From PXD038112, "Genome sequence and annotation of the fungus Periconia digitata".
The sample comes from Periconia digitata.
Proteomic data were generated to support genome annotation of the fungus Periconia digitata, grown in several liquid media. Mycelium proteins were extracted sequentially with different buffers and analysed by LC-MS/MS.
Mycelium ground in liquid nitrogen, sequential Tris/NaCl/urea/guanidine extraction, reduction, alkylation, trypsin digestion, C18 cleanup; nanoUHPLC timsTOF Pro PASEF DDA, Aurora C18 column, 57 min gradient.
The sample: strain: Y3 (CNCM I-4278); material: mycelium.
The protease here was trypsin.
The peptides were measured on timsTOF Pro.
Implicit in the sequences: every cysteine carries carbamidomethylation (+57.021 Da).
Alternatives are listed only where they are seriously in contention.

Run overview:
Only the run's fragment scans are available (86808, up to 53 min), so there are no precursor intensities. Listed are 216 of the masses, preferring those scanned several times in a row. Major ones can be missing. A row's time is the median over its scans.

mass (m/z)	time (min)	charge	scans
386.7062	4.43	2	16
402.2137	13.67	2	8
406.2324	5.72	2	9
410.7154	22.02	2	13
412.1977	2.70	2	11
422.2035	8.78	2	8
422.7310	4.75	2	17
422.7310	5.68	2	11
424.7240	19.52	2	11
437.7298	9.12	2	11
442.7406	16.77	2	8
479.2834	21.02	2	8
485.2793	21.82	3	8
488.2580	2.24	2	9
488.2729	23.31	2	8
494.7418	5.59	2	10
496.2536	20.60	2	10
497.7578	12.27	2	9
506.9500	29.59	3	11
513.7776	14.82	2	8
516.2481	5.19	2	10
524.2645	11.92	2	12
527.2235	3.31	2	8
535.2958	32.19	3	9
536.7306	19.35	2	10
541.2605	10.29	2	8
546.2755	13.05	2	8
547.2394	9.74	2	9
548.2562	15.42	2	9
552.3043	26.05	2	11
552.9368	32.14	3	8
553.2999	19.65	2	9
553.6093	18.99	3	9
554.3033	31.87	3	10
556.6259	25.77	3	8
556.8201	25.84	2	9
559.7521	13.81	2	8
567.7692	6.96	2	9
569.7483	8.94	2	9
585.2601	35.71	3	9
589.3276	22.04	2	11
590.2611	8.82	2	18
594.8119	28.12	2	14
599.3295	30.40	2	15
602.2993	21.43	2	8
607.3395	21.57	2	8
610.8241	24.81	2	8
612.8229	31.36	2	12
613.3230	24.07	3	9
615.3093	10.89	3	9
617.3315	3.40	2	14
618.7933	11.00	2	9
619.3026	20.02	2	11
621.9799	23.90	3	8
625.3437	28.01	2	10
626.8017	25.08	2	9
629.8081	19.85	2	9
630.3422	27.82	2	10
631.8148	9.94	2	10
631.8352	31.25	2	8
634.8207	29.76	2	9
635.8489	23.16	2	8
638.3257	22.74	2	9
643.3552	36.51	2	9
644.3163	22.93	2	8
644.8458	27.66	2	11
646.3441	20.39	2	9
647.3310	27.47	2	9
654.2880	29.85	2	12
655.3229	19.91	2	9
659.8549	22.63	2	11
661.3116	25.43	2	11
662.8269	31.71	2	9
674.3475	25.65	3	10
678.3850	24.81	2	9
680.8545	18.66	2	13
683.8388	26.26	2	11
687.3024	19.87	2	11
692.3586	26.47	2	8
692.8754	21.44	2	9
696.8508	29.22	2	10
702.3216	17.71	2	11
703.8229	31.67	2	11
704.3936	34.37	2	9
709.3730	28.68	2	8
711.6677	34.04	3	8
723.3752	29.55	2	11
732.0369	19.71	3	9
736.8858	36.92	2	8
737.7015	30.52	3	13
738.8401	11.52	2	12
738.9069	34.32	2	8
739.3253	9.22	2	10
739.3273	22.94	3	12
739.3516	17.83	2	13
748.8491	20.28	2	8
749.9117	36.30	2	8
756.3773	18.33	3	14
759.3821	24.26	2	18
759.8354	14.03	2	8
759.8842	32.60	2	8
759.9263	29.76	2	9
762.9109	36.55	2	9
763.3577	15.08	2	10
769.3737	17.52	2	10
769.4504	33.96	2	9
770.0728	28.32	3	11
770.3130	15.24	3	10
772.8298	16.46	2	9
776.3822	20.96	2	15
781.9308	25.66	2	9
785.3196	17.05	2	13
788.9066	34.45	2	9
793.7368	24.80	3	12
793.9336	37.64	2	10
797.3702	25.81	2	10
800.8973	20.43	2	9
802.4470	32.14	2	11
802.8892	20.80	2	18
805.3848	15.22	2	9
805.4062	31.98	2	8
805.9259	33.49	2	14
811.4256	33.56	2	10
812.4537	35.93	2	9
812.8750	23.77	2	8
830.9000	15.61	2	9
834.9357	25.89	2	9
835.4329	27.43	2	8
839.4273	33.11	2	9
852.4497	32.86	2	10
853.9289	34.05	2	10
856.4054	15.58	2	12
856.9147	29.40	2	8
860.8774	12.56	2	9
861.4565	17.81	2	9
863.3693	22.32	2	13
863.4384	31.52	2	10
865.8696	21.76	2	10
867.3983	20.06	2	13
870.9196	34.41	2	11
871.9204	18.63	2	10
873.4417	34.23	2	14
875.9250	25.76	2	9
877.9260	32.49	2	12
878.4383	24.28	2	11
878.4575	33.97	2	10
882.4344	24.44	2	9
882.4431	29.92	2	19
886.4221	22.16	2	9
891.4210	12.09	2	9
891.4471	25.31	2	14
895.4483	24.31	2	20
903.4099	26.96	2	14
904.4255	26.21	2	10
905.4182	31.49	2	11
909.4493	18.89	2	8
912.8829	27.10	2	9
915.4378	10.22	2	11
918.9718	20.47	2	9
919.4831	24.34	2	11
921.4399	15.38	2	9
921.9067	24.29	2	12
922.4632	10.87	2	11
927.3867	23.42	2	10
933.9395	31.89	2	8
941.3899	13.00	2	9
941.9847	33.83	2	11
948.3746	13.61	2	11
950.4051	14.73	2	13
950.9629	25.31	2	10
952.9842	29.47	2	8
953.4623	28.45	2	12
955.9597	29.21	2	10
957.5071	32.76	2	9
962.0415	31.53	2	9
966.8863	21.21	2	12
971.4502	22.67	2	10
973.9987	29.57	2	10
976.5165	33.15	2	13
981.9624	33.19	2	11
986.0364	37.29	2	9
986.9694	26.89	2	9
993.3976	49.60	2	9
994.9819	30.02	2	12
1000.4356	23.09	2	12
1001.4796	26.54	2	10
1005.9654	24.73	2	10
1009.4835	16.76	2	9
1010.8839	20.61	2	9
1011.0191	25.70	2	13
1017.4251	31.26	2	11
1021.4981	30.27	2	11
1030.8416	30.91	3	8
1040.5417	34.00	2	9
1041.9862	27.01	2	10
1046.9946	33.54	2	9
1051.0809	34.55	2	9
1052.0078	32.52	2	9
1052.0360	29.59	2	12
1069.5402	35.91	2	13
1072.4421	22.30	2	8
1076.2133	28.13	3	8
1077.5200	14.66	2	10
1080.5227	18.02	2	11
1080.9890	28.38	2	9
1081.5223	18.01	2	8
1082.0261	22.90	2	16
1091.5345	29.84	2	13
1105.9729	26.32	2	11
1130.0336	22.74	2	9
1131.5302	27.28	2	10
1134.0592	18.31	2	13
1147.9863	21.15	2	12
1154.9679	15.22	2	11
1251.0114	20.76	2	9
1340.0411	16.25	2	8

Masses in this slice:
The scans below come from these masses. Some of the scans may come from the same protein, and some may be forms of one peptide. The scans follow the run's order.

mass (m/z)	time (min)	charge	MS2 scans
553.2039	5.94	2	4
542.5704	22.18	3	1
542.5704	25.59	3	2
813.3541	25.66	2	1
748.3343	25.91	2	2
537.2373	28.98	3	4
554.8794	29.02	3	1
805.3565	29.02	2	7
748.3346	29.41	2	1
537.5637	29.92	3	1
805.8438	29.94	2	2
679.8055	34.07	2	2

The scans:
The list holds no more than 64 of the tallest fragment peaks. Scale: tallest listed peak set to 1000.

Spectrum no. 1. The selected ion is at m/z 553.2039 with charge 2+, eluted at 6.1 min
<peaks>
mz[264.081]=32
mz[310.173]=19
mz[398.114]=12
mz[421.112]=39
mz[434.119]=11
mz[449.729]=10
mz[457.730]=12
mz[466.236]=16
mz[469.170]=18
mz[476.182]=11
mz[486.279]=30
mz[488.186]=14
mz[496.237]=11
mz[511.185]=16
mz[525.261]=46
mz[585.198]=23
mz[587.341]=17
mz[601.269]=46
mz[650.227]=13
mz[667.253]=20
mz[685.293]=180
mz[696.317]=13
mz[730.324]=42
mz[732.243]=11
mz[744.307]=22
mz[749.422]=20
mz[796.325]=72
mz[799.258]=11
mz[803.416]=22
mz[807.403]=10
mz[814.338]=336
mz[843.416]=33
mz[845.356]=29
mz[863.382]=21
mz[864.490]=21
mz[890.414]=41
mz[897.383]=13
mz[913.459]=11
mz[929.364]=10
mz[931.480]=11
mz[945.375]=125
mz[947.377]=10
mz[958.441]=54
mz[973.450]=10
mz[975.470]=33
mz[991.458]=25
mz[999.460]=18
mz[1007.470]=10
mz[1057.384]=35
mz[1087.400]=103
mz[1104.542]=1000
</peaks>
Best hit: CMECGSAYK
Chance of being right: 99%
Peaks accounted for: 264.08: a2, 310.17: y2, 421.11: b3, 525.26: y5, 685.29: y6, 796.33: y7-H2O, 814.34: y7, 945.38: y8

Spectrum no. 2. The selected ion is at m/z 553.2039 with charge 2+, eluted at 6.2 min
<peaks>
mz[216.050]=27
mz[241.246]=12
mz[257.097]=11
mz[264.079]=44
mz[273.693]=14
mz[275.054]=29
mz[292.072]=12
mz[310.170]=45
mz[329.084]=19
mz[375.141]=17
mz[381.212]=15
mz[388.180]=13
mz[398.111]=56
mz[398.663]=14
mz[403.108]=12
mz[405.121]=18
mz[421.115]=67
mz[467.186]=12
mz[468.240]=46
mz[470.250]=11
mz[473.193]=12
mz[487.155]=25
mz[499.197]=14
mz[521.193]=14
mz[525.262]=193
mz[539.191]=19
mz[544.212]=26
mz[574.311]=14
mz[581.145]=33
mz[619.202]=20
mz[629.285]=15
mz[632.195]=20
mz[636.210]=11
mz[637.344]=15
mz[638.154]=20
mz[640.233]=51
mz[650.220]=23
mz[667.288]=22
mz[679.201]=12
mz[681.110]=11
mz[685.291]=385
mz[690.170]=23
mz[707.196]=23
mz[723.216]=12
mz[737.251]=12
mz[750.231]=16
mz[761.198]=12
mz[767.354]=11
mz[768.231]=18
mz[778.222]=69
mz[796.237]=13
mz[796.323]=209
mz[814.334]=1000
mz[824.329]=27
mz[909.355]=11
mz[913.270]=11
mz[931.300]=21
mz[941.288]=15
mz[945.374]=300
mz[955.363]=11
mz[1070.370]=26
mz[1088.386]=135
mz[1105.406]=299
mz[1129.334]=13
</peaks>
The same precursor as scan 1 and at about the same time. Shared peaks include scan 1's b3, y2, y5, y6, y7 and y8.
Best hit: CMECGSAYK
Chance of being right: 99%
Peaks accounted for: 264.08: a2, 292.07: b2, 310.17: y2, 381.21: y3, 398.66: y7-H2O++, 403.11: b3-H2O, 421.12: b3, 468.24: y4, 473.19: y8++, 525.26: y5, 581.15: b4, 667.29: y6-H2O, 685.29: y6, 707.20: b6-H2O, 778.22: b7-H2O, 796.24: b7, 796.32: y7-H2O, 814.33: y7, 941.29: b8-H2O, 945.37: y8, 1105.41: p

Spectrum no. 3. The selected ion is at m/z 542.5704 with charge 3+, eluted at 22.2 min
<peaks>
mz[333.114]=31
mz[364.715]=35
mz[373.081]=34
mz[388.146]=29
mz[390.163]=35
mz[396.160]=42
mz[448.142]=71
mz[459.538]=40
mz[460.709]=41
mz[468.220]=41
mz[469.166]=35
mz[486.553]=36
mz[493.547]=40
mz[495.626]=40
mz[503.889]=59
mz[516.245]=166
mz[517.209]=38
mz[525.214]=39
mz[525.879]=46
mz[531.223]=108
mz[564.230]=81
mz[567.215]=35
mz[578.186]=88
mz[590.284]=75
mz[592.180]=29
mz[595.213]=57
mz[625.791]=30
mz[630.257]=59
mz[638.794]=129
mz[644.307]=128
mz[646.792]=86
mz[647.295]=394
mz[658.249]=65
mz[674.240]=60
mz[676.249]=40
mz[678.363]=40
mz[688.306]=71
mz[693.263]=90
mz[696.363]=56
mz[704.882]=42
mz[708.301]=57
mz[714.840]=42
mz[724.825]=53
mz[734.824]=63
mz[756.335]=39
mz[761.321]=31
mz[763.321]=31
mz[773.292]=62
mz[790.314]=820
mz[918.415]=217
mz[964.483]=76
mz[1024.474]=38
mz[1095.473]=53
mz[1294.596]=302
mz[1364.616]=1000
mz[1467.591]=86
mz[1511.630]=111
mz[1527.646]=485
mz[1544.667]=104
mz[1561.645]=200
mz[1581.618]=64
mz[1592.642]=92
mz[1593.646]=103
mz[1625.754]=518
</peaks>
Best hit: NM[Oxidation]ADFIKPEYMHN
Chance of being right: 99%
Peaks accounted for: 390.16: internal PEY, 448.14: b4, 516.25: y8++, 564.23: y4, 578.19: b5-NH3, 595.21: b5, 638.79: y10-NH3++, 647.30: y10++, 676.25: y5-NH3, 693.26: y5, 708.30: b6, 756.34: y12++, 773.29: y6-NH3, 790.31: y6, 918.42: y7, 1364.62: y11, 1511.63: y12

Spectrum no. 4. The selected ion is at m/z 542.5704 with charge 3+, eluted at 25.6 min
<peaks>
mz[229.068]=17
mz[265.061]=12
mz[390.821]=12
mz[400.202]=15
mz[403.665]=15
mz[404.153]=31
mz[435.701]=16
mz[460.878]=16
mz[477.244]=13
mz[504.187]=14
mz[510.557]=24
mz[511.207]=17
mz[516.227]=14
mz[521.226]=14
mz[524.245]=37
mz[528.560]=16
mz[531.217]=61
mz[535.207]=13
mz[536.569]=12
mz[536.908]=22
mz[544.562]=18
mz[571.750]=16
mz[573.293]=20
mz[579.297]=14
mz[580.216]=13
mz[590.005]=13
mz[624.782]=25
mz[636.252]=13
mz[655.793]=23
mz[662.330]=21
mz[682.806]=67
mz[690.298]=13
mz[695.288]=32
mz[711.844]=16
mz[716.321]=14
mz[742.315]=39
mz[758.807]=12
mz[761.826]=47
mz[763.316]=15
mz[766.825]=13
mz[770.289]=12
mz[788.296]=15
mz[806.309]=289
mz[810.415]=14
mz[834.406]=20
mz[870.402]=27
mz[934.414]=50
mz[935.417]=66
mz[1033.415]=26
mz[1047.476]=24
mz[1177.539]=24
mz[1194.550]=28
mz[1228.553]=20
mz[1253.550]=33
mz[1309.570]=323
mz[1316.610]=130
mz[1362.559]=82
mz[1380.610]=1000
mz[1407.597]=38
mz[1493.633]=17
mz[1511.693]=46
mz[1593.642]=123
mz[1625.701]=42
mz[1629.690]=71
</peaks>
Best hit: NMADFIKPEYM[Oxidation]HN
Chance of being right: 98%
Peaks accounted for: 229.07: b2-NH3, 403.67: y6++, 460.88: y11+++, 524.25: y8++, 536.57: p-H2O+++, 536.91: p-NH3+++, 580.22: y4, 788.30: y6-H2O, 806.31: y6, 870.40: y7-CH4SO, 934.41: y7, 1047.48: y8, 1177.54: y9-NH3, 1194.55: y9, 1309.57: y10, 1316.61: y11-CH4SO, 1380.61: y11, 1493.63: b12, 1511.69: y12, 1625.70: p

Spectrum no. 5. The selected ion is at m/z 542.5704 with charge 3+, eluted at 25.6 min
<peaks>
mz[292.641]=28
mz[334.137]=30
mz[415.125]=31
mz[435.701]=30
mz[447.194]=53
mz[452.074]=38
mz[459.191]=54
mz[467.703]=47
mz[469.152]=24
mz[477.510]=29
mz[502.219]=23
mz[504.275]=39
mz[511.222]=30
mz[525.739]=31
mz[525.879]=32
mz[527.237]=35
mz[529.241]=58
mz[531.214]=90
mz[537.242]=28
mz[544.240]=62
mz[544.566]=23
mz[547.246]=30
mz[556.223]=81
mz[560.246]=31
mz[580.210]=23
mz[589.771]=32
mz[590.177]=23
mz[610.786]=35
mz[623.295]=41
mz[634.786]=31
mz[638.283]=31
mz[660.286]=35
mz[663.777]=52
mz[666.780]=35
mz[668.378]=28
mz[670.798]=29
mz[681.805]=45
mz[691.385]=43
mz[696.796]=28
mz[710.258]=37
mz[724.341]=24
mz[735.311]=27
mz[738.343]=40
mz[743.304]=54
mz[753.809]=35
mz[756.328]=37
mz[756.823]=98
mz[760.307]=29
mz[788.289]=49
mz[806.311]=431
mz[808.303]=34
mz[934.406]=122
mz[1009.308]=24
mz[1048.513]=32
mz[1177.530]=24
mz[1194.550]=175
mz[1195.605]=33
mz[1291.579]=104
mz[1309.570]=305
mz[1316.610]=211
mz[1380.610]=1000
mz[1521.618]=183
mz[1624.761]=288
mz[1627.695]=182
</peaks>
Same precursor as scan 4 and at about the same time. The peaks in common include scan 4's y4, y6, y7, y9, y10 and y11.
Best hit: NMADFIKPEYM[Oxidation]HN
Chance of being right: 95%
Peaks accounted for: 334.14: internal ADF, 415.13: b4-NH3, 435.70: y7-CH4SO++, 459.19: y7-NH3++, 467.70: y7++, 504.28: internal DFIK, 580.21: y4, 681.81: y11-H2O++, 756.33: y12++, 788.29: y6-H2O, 806.31: y6, 934.41: y7, 1177.53: y9-NH3, 1194.55: y9, 1291.58: y10-H2O, 1309.57: y10, 1316.61: y11-CH4SO, 1380.61: y11

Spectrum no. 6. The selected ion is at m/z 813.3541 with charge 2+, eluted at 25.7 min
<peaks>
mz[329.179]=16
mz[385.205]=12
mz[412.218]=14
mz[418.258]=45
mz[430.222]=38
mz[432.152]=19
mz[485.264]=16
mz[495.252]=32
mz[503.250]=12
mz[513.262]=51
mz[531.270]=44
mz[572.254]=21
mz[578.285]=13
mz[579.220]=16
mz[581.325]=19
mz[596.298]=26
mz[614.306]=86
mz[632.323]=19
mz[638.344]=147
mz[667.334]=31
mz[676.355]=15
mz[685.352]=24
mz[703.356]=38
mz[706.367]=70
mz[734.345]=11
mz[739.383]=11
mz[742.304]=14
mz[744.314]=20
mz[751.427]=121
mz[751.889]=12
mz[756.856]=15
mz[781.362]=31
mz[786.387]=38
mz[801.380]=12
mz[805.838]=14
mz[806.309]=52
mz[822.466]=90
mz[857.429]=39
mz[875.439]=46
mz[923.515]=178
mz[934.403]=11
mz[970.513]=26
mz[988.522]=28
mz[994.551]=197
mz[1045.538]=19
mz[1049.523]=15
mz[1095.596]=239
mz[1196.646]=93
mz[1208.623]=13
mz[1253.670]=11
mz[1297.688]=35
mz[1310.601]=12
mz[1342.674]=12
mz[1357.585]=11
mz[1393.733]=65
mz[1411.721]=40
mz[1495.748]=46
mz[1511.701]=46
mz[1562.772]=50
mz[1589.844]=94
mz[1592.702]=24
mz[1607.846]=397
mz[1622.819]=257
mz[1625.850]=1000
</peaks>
Best hit: NMADFIKPEYM[Oxidation]HN
Chance of being right: 90%
Peaks accounted for: 432.15: b4, 579.22: b5, 781.36: p-CH4SO++, 806.31: y6, 934.40: y7
Likely interfering peptide: LTNTTTATALGYGITK, charge 2, m/z 813.44; its peaks: 329.18: b3, 581.33: y5, 632.32: b6, 923.52: y9, 994.55: y10, 1196.65: y12, 1208.62: b12

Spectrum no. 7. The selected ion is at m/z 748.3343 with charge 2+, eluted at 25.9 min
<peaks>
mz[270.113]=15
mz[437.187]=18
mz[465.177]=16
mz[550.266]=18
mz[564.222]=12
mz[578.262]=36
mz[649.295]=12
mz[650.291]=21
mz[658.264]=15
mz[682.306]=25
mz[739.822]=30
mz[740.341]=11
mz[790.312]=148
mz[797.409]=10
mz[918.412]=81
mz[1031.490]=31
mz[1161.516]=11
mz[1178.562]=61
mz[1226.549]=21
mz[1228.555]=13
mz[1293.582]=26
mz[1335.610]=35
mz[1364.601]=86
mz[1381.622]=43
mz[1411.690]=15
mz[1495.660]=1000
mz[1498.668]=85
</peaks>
Relative to scan 3, this peptide measures about 130.04 Da lighter. Recurring here: that scan's y4, y6 and y7. Shifted by that mass: that scan's b5 to 465.18 (b4 here), b6 to 578.26 (b5 here).
Best hit: MADFIKPEYMHN
Chance of being right: 99%
Peaks accounted for: 465.18: b4, 550.27: a5, 564.22: y4, 578.26: b5, 658.26: internal PEYMH, 682.31: b11++, 739.82: p-NH3++, 790.31: y6, 918.41: y7, 1031.49: y8, 1178.56: y9, 1226.55: b10, 1293.58: y10, 1495.66: p

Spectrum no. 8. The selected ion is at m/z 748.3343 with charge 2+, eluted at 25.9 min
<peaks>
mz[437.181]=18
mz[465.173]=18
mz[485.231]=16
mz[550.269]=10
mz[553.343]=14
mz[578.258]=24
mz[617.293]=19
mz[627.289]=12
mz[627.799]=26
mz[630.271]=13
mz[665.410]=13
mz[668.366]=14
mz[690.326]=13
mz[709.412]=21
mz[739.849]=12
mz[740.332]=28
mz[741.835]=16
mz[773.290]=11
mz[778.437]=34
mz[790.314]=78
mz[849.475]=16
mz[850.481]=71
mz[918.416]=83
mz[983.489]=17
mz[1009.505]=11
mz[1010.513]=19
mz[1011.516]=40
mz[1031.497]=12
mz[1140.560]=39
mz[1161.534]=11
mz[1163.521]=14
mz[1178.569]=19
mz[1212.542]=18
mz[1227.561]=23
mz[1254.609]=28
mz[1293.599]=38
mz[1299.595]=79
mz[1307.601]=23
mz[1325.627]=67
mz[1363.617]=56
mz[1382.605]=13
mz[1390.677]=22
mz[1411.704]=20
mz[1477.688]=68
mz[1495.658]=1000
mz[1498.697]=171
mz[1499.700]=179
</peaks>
The same precursor as scan 7 and at about the same time. The peaks in common include that scan's b4, b5, y6, y7, y8, y9 and y10.
Best hit: MADFIKPEYMHN
Chance of being right: 90%
Peaks accounted for: 465.17: b4, 550.27: a5, 578.26: b5, 773.29: y6-NH3, 790.31: y6, 918.42: y7, 1031.50: y8, 1161.53: y9-NH3, 1178.57: y9, 1293.60: y10, 1363.62: b11

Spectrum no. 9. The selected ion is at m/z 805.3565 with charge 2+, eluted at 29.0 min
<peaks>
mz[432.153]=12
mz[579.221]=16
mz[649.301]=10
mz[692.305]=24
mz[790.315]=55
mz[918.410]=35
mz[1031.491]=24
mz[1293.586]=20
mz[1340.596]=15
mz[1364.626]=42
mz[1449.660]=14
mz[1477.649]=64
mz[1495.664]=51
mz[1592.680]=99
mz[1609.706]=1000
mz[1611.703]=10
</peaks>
Compared with scan 3, this peptide measures about 15.99 Da lighter. Recurring here: scan 3's y6, y7 and y11. Moved by the same mass: that scan's b4 to 432.15, b5 to 579.22, b6 to 692.31, y12 to 1495.66.
Best hit: NMADFIKPEYMHN
Chance of being right: 99%
Peaks accounted for: 432.15: b4, 579.22: b5, 692.31: b6, 790.32: y6, 918.41: y7, 1031.49: y8, 1293.59: y10, 1340.60: b11, 1364.63: y11, 1449.66: a12, 1477.65: b12, 1495.66: y12, 1609.71: p

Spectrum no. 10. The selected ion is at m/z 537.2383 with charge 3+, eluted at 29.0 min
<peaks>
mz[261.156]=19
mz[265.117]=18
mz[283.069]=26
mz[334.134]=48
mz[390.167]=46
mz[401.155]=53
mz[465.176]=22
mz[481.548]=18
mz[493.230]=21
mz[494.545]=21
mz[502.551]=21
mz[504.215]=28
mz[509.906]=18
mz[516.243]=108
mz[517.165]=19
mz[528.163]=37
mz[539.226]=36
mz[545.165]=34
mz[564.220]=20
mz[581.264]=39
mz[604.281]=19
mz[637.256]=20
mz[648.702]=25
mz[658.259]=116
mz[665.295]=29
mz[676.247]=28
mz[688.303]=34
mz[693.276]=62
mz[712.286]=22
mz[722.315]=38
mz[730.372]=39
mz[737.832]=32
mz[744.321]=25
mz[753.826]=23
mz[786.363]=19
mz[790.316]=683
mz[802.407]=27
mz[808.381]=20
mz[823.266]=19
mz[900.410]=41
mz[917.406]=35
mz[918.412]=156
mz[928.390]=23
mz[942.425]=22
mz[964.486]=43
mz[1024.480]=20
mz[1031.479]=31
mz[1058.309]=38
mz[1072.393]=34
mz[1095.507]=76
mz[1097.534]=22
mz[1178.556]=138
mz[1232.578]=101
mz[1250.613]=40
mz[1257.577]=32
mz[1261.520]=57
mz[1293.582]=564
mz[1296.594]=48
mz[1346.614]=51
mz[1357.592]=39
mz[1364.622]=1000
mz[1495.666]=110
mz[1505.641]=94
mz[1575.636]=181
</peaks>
The same neutral mass as scan 9, at another charge and at about the same time. The peaks in common include scan 9's y6, y7, y8, y10, y11 and y12.
Best hit: NMADFIKPEYMHN
Chance of being right: 99%
Peaks accounted for: 261.16: internal FI, 401.16: y3, 465.18: internal MADF, 516.24: y8++, 564.22: y4, 581.26: y9-NH3++, 658.26: internal PEYMH, 676.25: y5-NH3, 790.32: y6, 900.41: y7-H2O, 918.41: y7, 1031.48: y8, 1178.56: y9, 1293.58: y10, 1346.61: y11-H2O, 1364.62: y11, 1495.67: y12

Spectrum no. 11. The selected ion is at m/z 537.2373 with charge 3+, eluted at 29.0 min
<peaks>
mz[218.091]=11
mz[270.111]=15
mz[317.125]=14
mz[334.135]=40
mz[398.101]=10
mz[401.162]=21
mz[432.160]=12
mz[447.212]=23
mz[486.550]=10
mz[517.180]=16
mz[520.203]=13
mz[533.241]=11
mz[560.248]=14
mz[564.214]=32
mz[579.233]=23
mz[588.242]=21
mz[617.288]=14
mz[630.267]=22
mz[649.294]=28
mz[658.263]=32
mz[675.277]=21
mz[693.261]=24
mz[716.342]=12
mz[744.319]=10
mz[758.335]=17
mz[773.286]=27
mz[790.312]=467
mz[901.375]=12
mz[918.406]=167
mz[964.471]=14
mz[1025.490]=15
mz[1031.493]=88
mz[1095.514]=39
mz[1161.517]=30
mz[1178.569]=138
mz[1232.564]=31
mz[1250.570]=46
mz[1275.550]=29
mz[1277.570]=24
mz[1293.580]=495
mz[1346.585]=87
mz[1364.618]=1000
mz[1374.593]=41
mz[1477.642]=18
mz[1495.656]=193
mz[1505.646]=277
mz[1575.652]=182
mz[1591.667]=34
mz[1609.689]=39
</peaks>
Same precursor as scan 10 and at about the same time. Shared peaks include that scan's y4, y6, y7, y8, y9, y10, y11 and y12.
Best hit: NMADFIKPEYMHN
Chance of being right: 99%
Peaks accounted for: 218.09: a2, 317.13: b3, 334.14: internal ADF, 401.16: y3, 564.21: y4, 658.26: internal PEYMH, 675.28: b6-NH3, 693.26: y5, 773.29: y6-NH3, 790.31: y6, 901.38: y7-NH3, 918.41: y7, 1031.49: y8, 1161.52: y9-NH3, 1178.57: y9, 1275.55: y10-H2O, 1293.58: y10, 1346.59: y11-H2O, 1364.62: y11, 1477.64: b12, 1495.66: y12

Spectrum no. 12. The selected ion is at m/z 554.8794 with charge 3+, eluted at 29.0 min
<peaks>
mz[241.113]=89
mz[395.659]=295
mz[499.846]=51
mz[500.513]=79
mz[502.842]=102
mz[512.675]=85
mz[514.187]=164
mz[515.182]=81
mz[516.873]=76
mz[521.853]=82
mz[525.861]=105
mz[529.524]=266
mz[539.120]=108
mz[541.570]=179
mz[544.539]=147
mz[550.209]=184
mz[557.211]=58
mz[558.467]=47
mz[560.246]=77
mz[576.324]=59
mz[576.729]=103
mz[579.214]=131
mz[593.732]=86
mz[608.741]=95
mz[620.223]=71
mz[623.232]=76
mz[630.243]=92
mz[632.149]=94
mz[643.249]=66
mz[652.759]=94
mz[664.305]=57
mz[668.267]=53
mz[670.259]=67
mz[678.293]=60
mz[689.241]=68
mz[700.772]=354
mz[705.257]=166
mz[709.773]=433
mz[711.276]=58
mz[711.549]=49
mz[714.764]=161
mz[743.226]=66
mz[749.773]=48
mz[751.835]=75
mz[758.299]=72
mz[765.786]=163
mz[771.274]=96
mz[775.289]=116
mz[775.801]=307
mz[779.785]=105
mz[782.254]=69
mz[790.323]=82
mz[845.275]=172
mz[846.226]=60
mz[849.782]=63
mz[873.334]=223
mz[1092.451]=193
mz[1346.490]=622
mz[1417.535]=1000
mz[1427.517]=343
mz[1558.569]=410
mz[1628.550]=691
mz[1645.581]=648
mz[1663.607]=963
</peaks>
Best hit: no reliable match

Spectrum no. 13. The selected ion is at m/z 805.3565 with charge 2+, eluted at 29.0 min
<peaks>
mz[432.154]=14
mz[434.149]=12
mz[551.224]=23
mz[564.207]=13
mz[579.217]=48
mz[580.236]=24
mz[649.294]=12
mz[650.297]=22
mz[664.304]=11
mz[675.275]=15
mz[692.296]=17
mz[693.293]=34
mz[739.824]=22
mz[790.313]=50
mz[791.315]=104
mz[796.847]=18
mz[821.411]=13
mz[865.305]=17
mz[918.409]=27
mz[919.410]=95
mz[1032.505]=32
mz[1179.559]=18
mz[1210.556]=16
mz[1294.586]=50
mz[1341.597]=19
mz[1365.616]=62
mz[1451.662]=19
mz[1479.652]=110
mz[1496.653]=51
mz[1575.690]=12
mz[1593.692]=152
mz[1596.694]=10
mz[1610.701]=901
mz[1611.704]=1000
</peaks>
Same precursor as scan 9 and at about the same time. Shared peaks include that scan's b4, b5, b6, y6 and y7.
Best hit: NMADFIKPEYMHN
Chance of being right: 90%
Peaks accounted for: 432.15: b4, 551.22: a5, 579.22: b5, 664.30: a6, 675.28: b6-NH3, 692.30: b6, 739.82: y12-NH3++, 790.31: y6, 796.85: p-NH3++, 918.41: y7

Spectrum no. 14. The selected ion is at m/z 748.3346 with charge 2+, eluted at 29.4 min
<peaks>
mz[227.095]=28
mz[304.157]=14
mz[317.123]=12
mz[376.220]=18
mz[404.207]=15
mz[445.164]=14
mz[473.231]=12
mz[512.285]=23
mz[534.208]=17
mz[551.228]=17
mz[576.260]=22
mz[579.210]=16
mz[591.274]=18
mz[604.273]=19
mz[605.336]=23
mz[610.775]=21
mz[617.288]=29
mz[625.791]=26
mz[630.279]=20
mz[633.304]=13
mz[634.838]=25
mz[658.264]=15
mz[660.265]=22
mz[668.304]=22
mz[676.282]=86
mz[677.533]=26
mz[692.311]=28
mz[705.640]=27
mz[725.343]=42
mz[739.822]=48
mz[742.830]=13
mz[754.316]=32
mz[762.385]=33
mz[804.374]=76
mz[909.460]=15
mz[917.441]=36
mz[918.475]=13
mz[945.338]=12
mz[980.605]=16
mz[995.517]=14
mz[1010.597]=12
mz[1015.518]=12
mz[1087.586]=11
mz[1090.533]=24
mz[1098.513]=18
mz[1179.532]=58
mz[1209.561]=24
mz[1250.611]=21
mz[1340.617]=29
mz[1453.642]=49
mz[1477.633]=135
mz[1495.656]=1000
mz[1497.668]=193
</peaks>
Relative to scan 11, this peptide measures about 114.04 Da lighter. Shared peaks include that scan's b3. Shifted by that mass: scan 11's y6 to 676.28 (y5 here), y7 to 804.37 (y6 here), y10 to 1179.53 (y9 here).
Best hit: NMADFIKPEYMH
Chance of being right: 99%
Peaks accounted for: 317.12: b3, 617.29: y10-NH3++, 625.79: y10++, 658.26: y5-H2O, 676.28: y5, 692.31: b6, 739.82: p-NH3++, 804.37: y6, 917.44: b8, 1179.53: y9, 1209.56: b10, 1250.61: y10, 1340.62: b11

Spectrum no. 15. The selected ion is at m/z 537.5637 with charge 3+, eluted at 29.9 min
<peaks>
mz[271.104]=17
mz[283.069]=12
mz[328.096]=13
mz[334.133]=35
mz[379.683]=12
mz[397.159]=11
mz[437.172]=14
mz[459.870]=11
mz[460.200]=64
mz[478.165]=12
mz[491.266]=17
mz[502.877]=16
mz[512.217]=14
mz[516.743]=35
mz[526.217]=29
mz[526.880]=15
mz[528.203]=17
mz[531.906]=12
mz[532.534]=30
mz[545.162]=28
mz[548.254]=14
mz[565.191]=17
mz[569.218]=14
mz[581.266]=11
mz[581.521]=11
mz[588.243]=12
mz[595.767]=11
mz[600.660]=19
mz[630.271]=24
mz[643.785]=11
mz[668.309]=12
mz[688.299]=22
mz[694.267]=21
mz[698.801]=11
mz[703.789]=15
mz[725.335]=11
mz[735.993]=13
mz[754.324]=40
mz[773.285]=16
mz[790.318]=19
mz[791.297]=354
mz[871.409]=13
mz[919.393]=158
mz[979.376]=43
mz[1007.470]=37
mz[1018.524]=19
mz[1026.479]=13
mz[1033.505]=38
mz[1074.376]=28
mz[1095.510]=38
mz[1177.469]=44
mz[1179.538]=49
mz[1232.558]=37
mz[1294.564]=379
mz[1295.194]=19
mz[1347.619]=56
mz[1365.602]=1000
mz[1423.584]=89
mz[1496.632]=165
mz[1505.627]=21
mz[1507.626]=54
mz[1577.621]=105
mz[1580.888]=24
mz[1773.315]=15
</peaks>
Compared with scan 9, this peptide measures about 0.97 Da heavier. Shifted by that mass: scan 9's y6 to 791.30, y7 to 919.39, y10 to 1294.56, y11 to 1365.60, y12 to 1496.63.
Best hit: NMADFIKPEYMHN[Deamidated]
Chance of being right: 99%
Peaks accounted for: 271.10: y2, 460.20: y7++, 516.74: y8++, 581.27: y9-H2O++, 773.29: y6-H2O, 791.30: y6, 919.39: y7, 1179.54: y9, 1294.56: y10, 1365.60: y11, 1496.63: y12

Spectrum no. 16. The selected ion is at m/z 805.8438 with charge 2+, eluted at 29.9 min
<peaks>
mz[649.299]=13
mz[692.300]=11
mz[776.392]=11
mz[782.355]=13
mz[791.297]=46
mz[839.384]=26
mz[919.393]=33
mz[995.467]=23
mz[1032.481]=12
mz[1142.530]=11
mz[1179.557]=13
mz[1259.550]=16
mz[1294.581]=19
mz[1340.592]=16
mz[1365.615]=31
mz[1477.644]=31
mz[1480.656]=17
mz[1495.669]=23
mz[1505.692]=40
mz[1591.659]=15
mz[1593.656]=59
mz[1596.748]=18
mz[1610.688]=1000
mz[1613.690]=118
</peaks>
Same neutral mass as scan 15, in a different charge state and at about the same time. The peaks in common include scan 15's y6, y7, y9, y10 and y11.
Best hit: NMADFIKPEYMHN[Deamidated]
Chance of being right: 90%
Peaks accounted for: 692.30: b6, 791.30: y6, 919.39: y7, 1032.48: y8, 1179.56: y9, 1294.58: y10, 1340.59: b11, 1365.62: y11, 1477.64: b12, 1610.69: p

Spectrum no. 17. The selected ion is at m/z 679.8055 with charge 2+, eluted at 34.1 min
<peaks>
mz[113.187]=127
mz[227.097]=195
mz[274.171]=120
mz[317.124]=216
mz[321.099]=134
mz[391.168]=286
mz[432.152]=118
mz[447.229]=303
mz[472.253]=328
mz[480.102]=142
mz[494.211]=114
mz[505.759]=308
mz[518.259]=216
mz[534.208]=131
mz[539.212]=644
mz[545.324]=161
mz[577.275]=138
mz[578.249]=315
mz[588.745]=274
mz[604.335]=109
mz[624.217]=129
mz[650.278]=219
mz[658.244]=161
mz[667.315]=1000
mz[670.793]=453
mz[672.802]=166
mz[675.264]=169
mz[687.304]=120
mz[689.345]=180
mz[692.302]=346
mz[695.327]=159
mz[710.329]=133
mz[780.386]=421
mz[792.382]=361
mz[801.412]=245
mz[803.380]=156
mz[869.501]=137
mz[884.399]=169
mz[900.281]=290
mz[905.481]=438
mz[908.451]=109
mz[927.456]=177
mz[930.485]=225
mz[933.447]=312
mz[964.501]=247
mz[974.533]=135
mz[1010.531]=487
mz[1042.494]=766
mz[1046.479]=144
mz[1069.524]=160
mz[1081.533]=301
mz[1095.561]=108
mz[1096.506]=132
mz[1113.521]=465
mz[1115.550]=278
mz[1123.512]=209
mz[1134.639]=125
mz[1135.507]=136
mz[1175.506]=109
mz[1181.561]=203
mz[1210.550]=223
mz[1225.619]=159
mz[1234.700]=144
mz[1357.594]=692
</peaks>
Compared with scan 14, this peptide measures about 137.06 Da lighter. The peaks in common include that scan's b3 and b6. Shifted by that mass: that scan's y5 to 539.21 (y4 here), y6 to 667.32 (y5 here), y9 to 1042.49 (y8 here).
Best hit: NMADFIKPEYM
Chance of being right: 99%
Peaks accounted for: 317.12: b3, 432.15: b4, 518.26: internal KPEY, 539.21: y4, 650.28: y5-NH3, 667.32: y5, 670.79: p-H2O++, 675.26: b6-NH3, 692.30: b6, 780.39: y6, 803.38: b7-NH3, 927.46: y7, 1042.49: y8, 1046.48: b9, 1096.51: y9-NH3, 1113.52: y9

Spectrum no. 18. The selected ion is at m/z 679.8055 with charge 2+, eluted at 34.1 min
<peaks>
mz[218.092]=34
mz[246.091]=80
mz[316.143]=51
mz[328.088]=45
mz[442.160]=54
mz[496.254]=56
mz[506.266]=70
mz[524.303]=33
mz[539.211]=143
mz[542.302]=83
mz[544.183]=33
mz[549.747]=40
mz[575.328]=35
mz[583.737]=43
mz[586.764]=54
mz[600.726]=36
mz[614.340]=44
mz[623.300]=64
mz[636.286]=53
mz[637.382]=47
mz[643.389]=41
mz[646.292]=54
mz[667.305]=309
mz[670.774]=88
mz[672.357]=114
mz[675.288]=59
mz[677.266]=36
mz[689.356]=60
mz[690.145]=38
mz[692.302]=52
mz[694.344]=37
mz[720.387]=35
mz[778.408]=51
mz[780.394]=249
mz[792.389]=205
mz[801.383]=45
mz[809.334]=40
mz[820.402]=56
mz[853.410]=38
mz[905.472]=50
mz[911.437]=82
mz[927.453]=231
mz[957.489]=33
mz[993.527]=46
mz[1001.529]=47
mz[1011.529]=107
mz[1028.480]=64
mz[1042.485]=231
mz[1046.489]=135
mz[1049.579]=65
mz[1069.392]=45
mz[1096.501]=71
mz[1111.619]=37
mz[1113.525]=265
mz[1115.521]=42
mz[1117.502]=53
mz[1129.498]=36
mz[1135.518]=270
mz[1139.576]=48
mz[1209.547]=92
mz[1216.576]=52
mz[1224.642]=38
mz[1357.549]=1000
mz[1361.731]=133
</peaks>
The same precursor as scan 17 and at about the same time. Recurring here: that scan's b6, b9, y4, y5, y6, y7, y8 and y9.
Best hit: NMADFIKPEYM
Chance of being right: 99%
Peaks accounted for: 218.09: a2, 246.09: b2, 442.16: y3, 539.21: y4, 667.31: y5, 675.29: b6-NH3, 692.30: b6, 780.39: y6, 820.40: b7, 927.45: y7, 1028.48: b9-H2O, 1042.49: y8, 1046.49: b9, 1096.50: y9-NH3, 1113.53: y9, 1209.55: b10

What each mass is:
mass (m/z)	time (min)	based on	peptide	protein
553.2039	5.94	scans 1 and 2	CMECGSAYK	Cytochrome c oxidase subunit 4, mitochondrial (A0A9W4UHC9)
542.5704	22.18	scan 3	NM[Oxidation]ADFIKPEYMHN	Cytochrome c oxidase subunit 4, mitochondrial (A0A9W4UHC9)
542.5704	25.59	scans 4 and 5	NMADFIKPEYM[Oxidation]HN	Cytochrome c oxidase subunit 4, mitochondrial (A0A9W4UHC9)
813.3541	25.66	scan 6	NMADFIKPEYM[Oxidation]HN	Cytochrome c oxidase subunit 4, mitochondrial (A0A9W4UHC9)
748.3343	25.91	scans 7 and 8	MADFIKPEYMHN	Cytochrome c oxidase subunit 4, mitochondrial (A0A9W4UHC9)
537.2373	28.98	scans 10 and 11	NMADFIKPEYMHN	Cytochrome c oxidase subunit 4, mitochondrial (A0A9W4UHC9)
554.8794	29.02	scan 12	unknown	-
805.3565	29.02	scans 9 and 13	NMADFIKPEYMHN	Cytochrome c oxidase subunit 4, mitochondrial (A0A9W4UHC9)
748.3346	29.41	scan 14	NMADFIKPEYMH	Cytochrome c oxidase subunit 4, mitochondrial (A0A9W4UHC9)
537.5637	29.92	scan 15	NMADFIKPEYMHN[Deamidated]	Cytochrome c oxidase subunit 4, mitochondrial (A0A9W4UHC9)
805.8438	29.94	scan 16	NMADFIKPEYMHN[Deamidated]	Cytochrome c oxidase subunit 4, mitochondrial (A0A9W4UHC9)
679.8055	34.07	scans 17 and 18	NMADFIKPEYM	Cytochrome c oxidase subunit 4, mitochondrial (A0A9W4UHC9)

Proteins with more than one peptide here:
- Scans 1, 2, 3, 4, 5, 6, 7, 8, 9, 10, 11, 13, 14, 15, 16, 17 and 18: 5 peptides of Cytochrome c oxidase subunit 4, mitochondrial (PDIGIT_LOCUS7793, A0A9W4UHC9). These scans cover residues 154-162 and 191-203 of its 203 residues.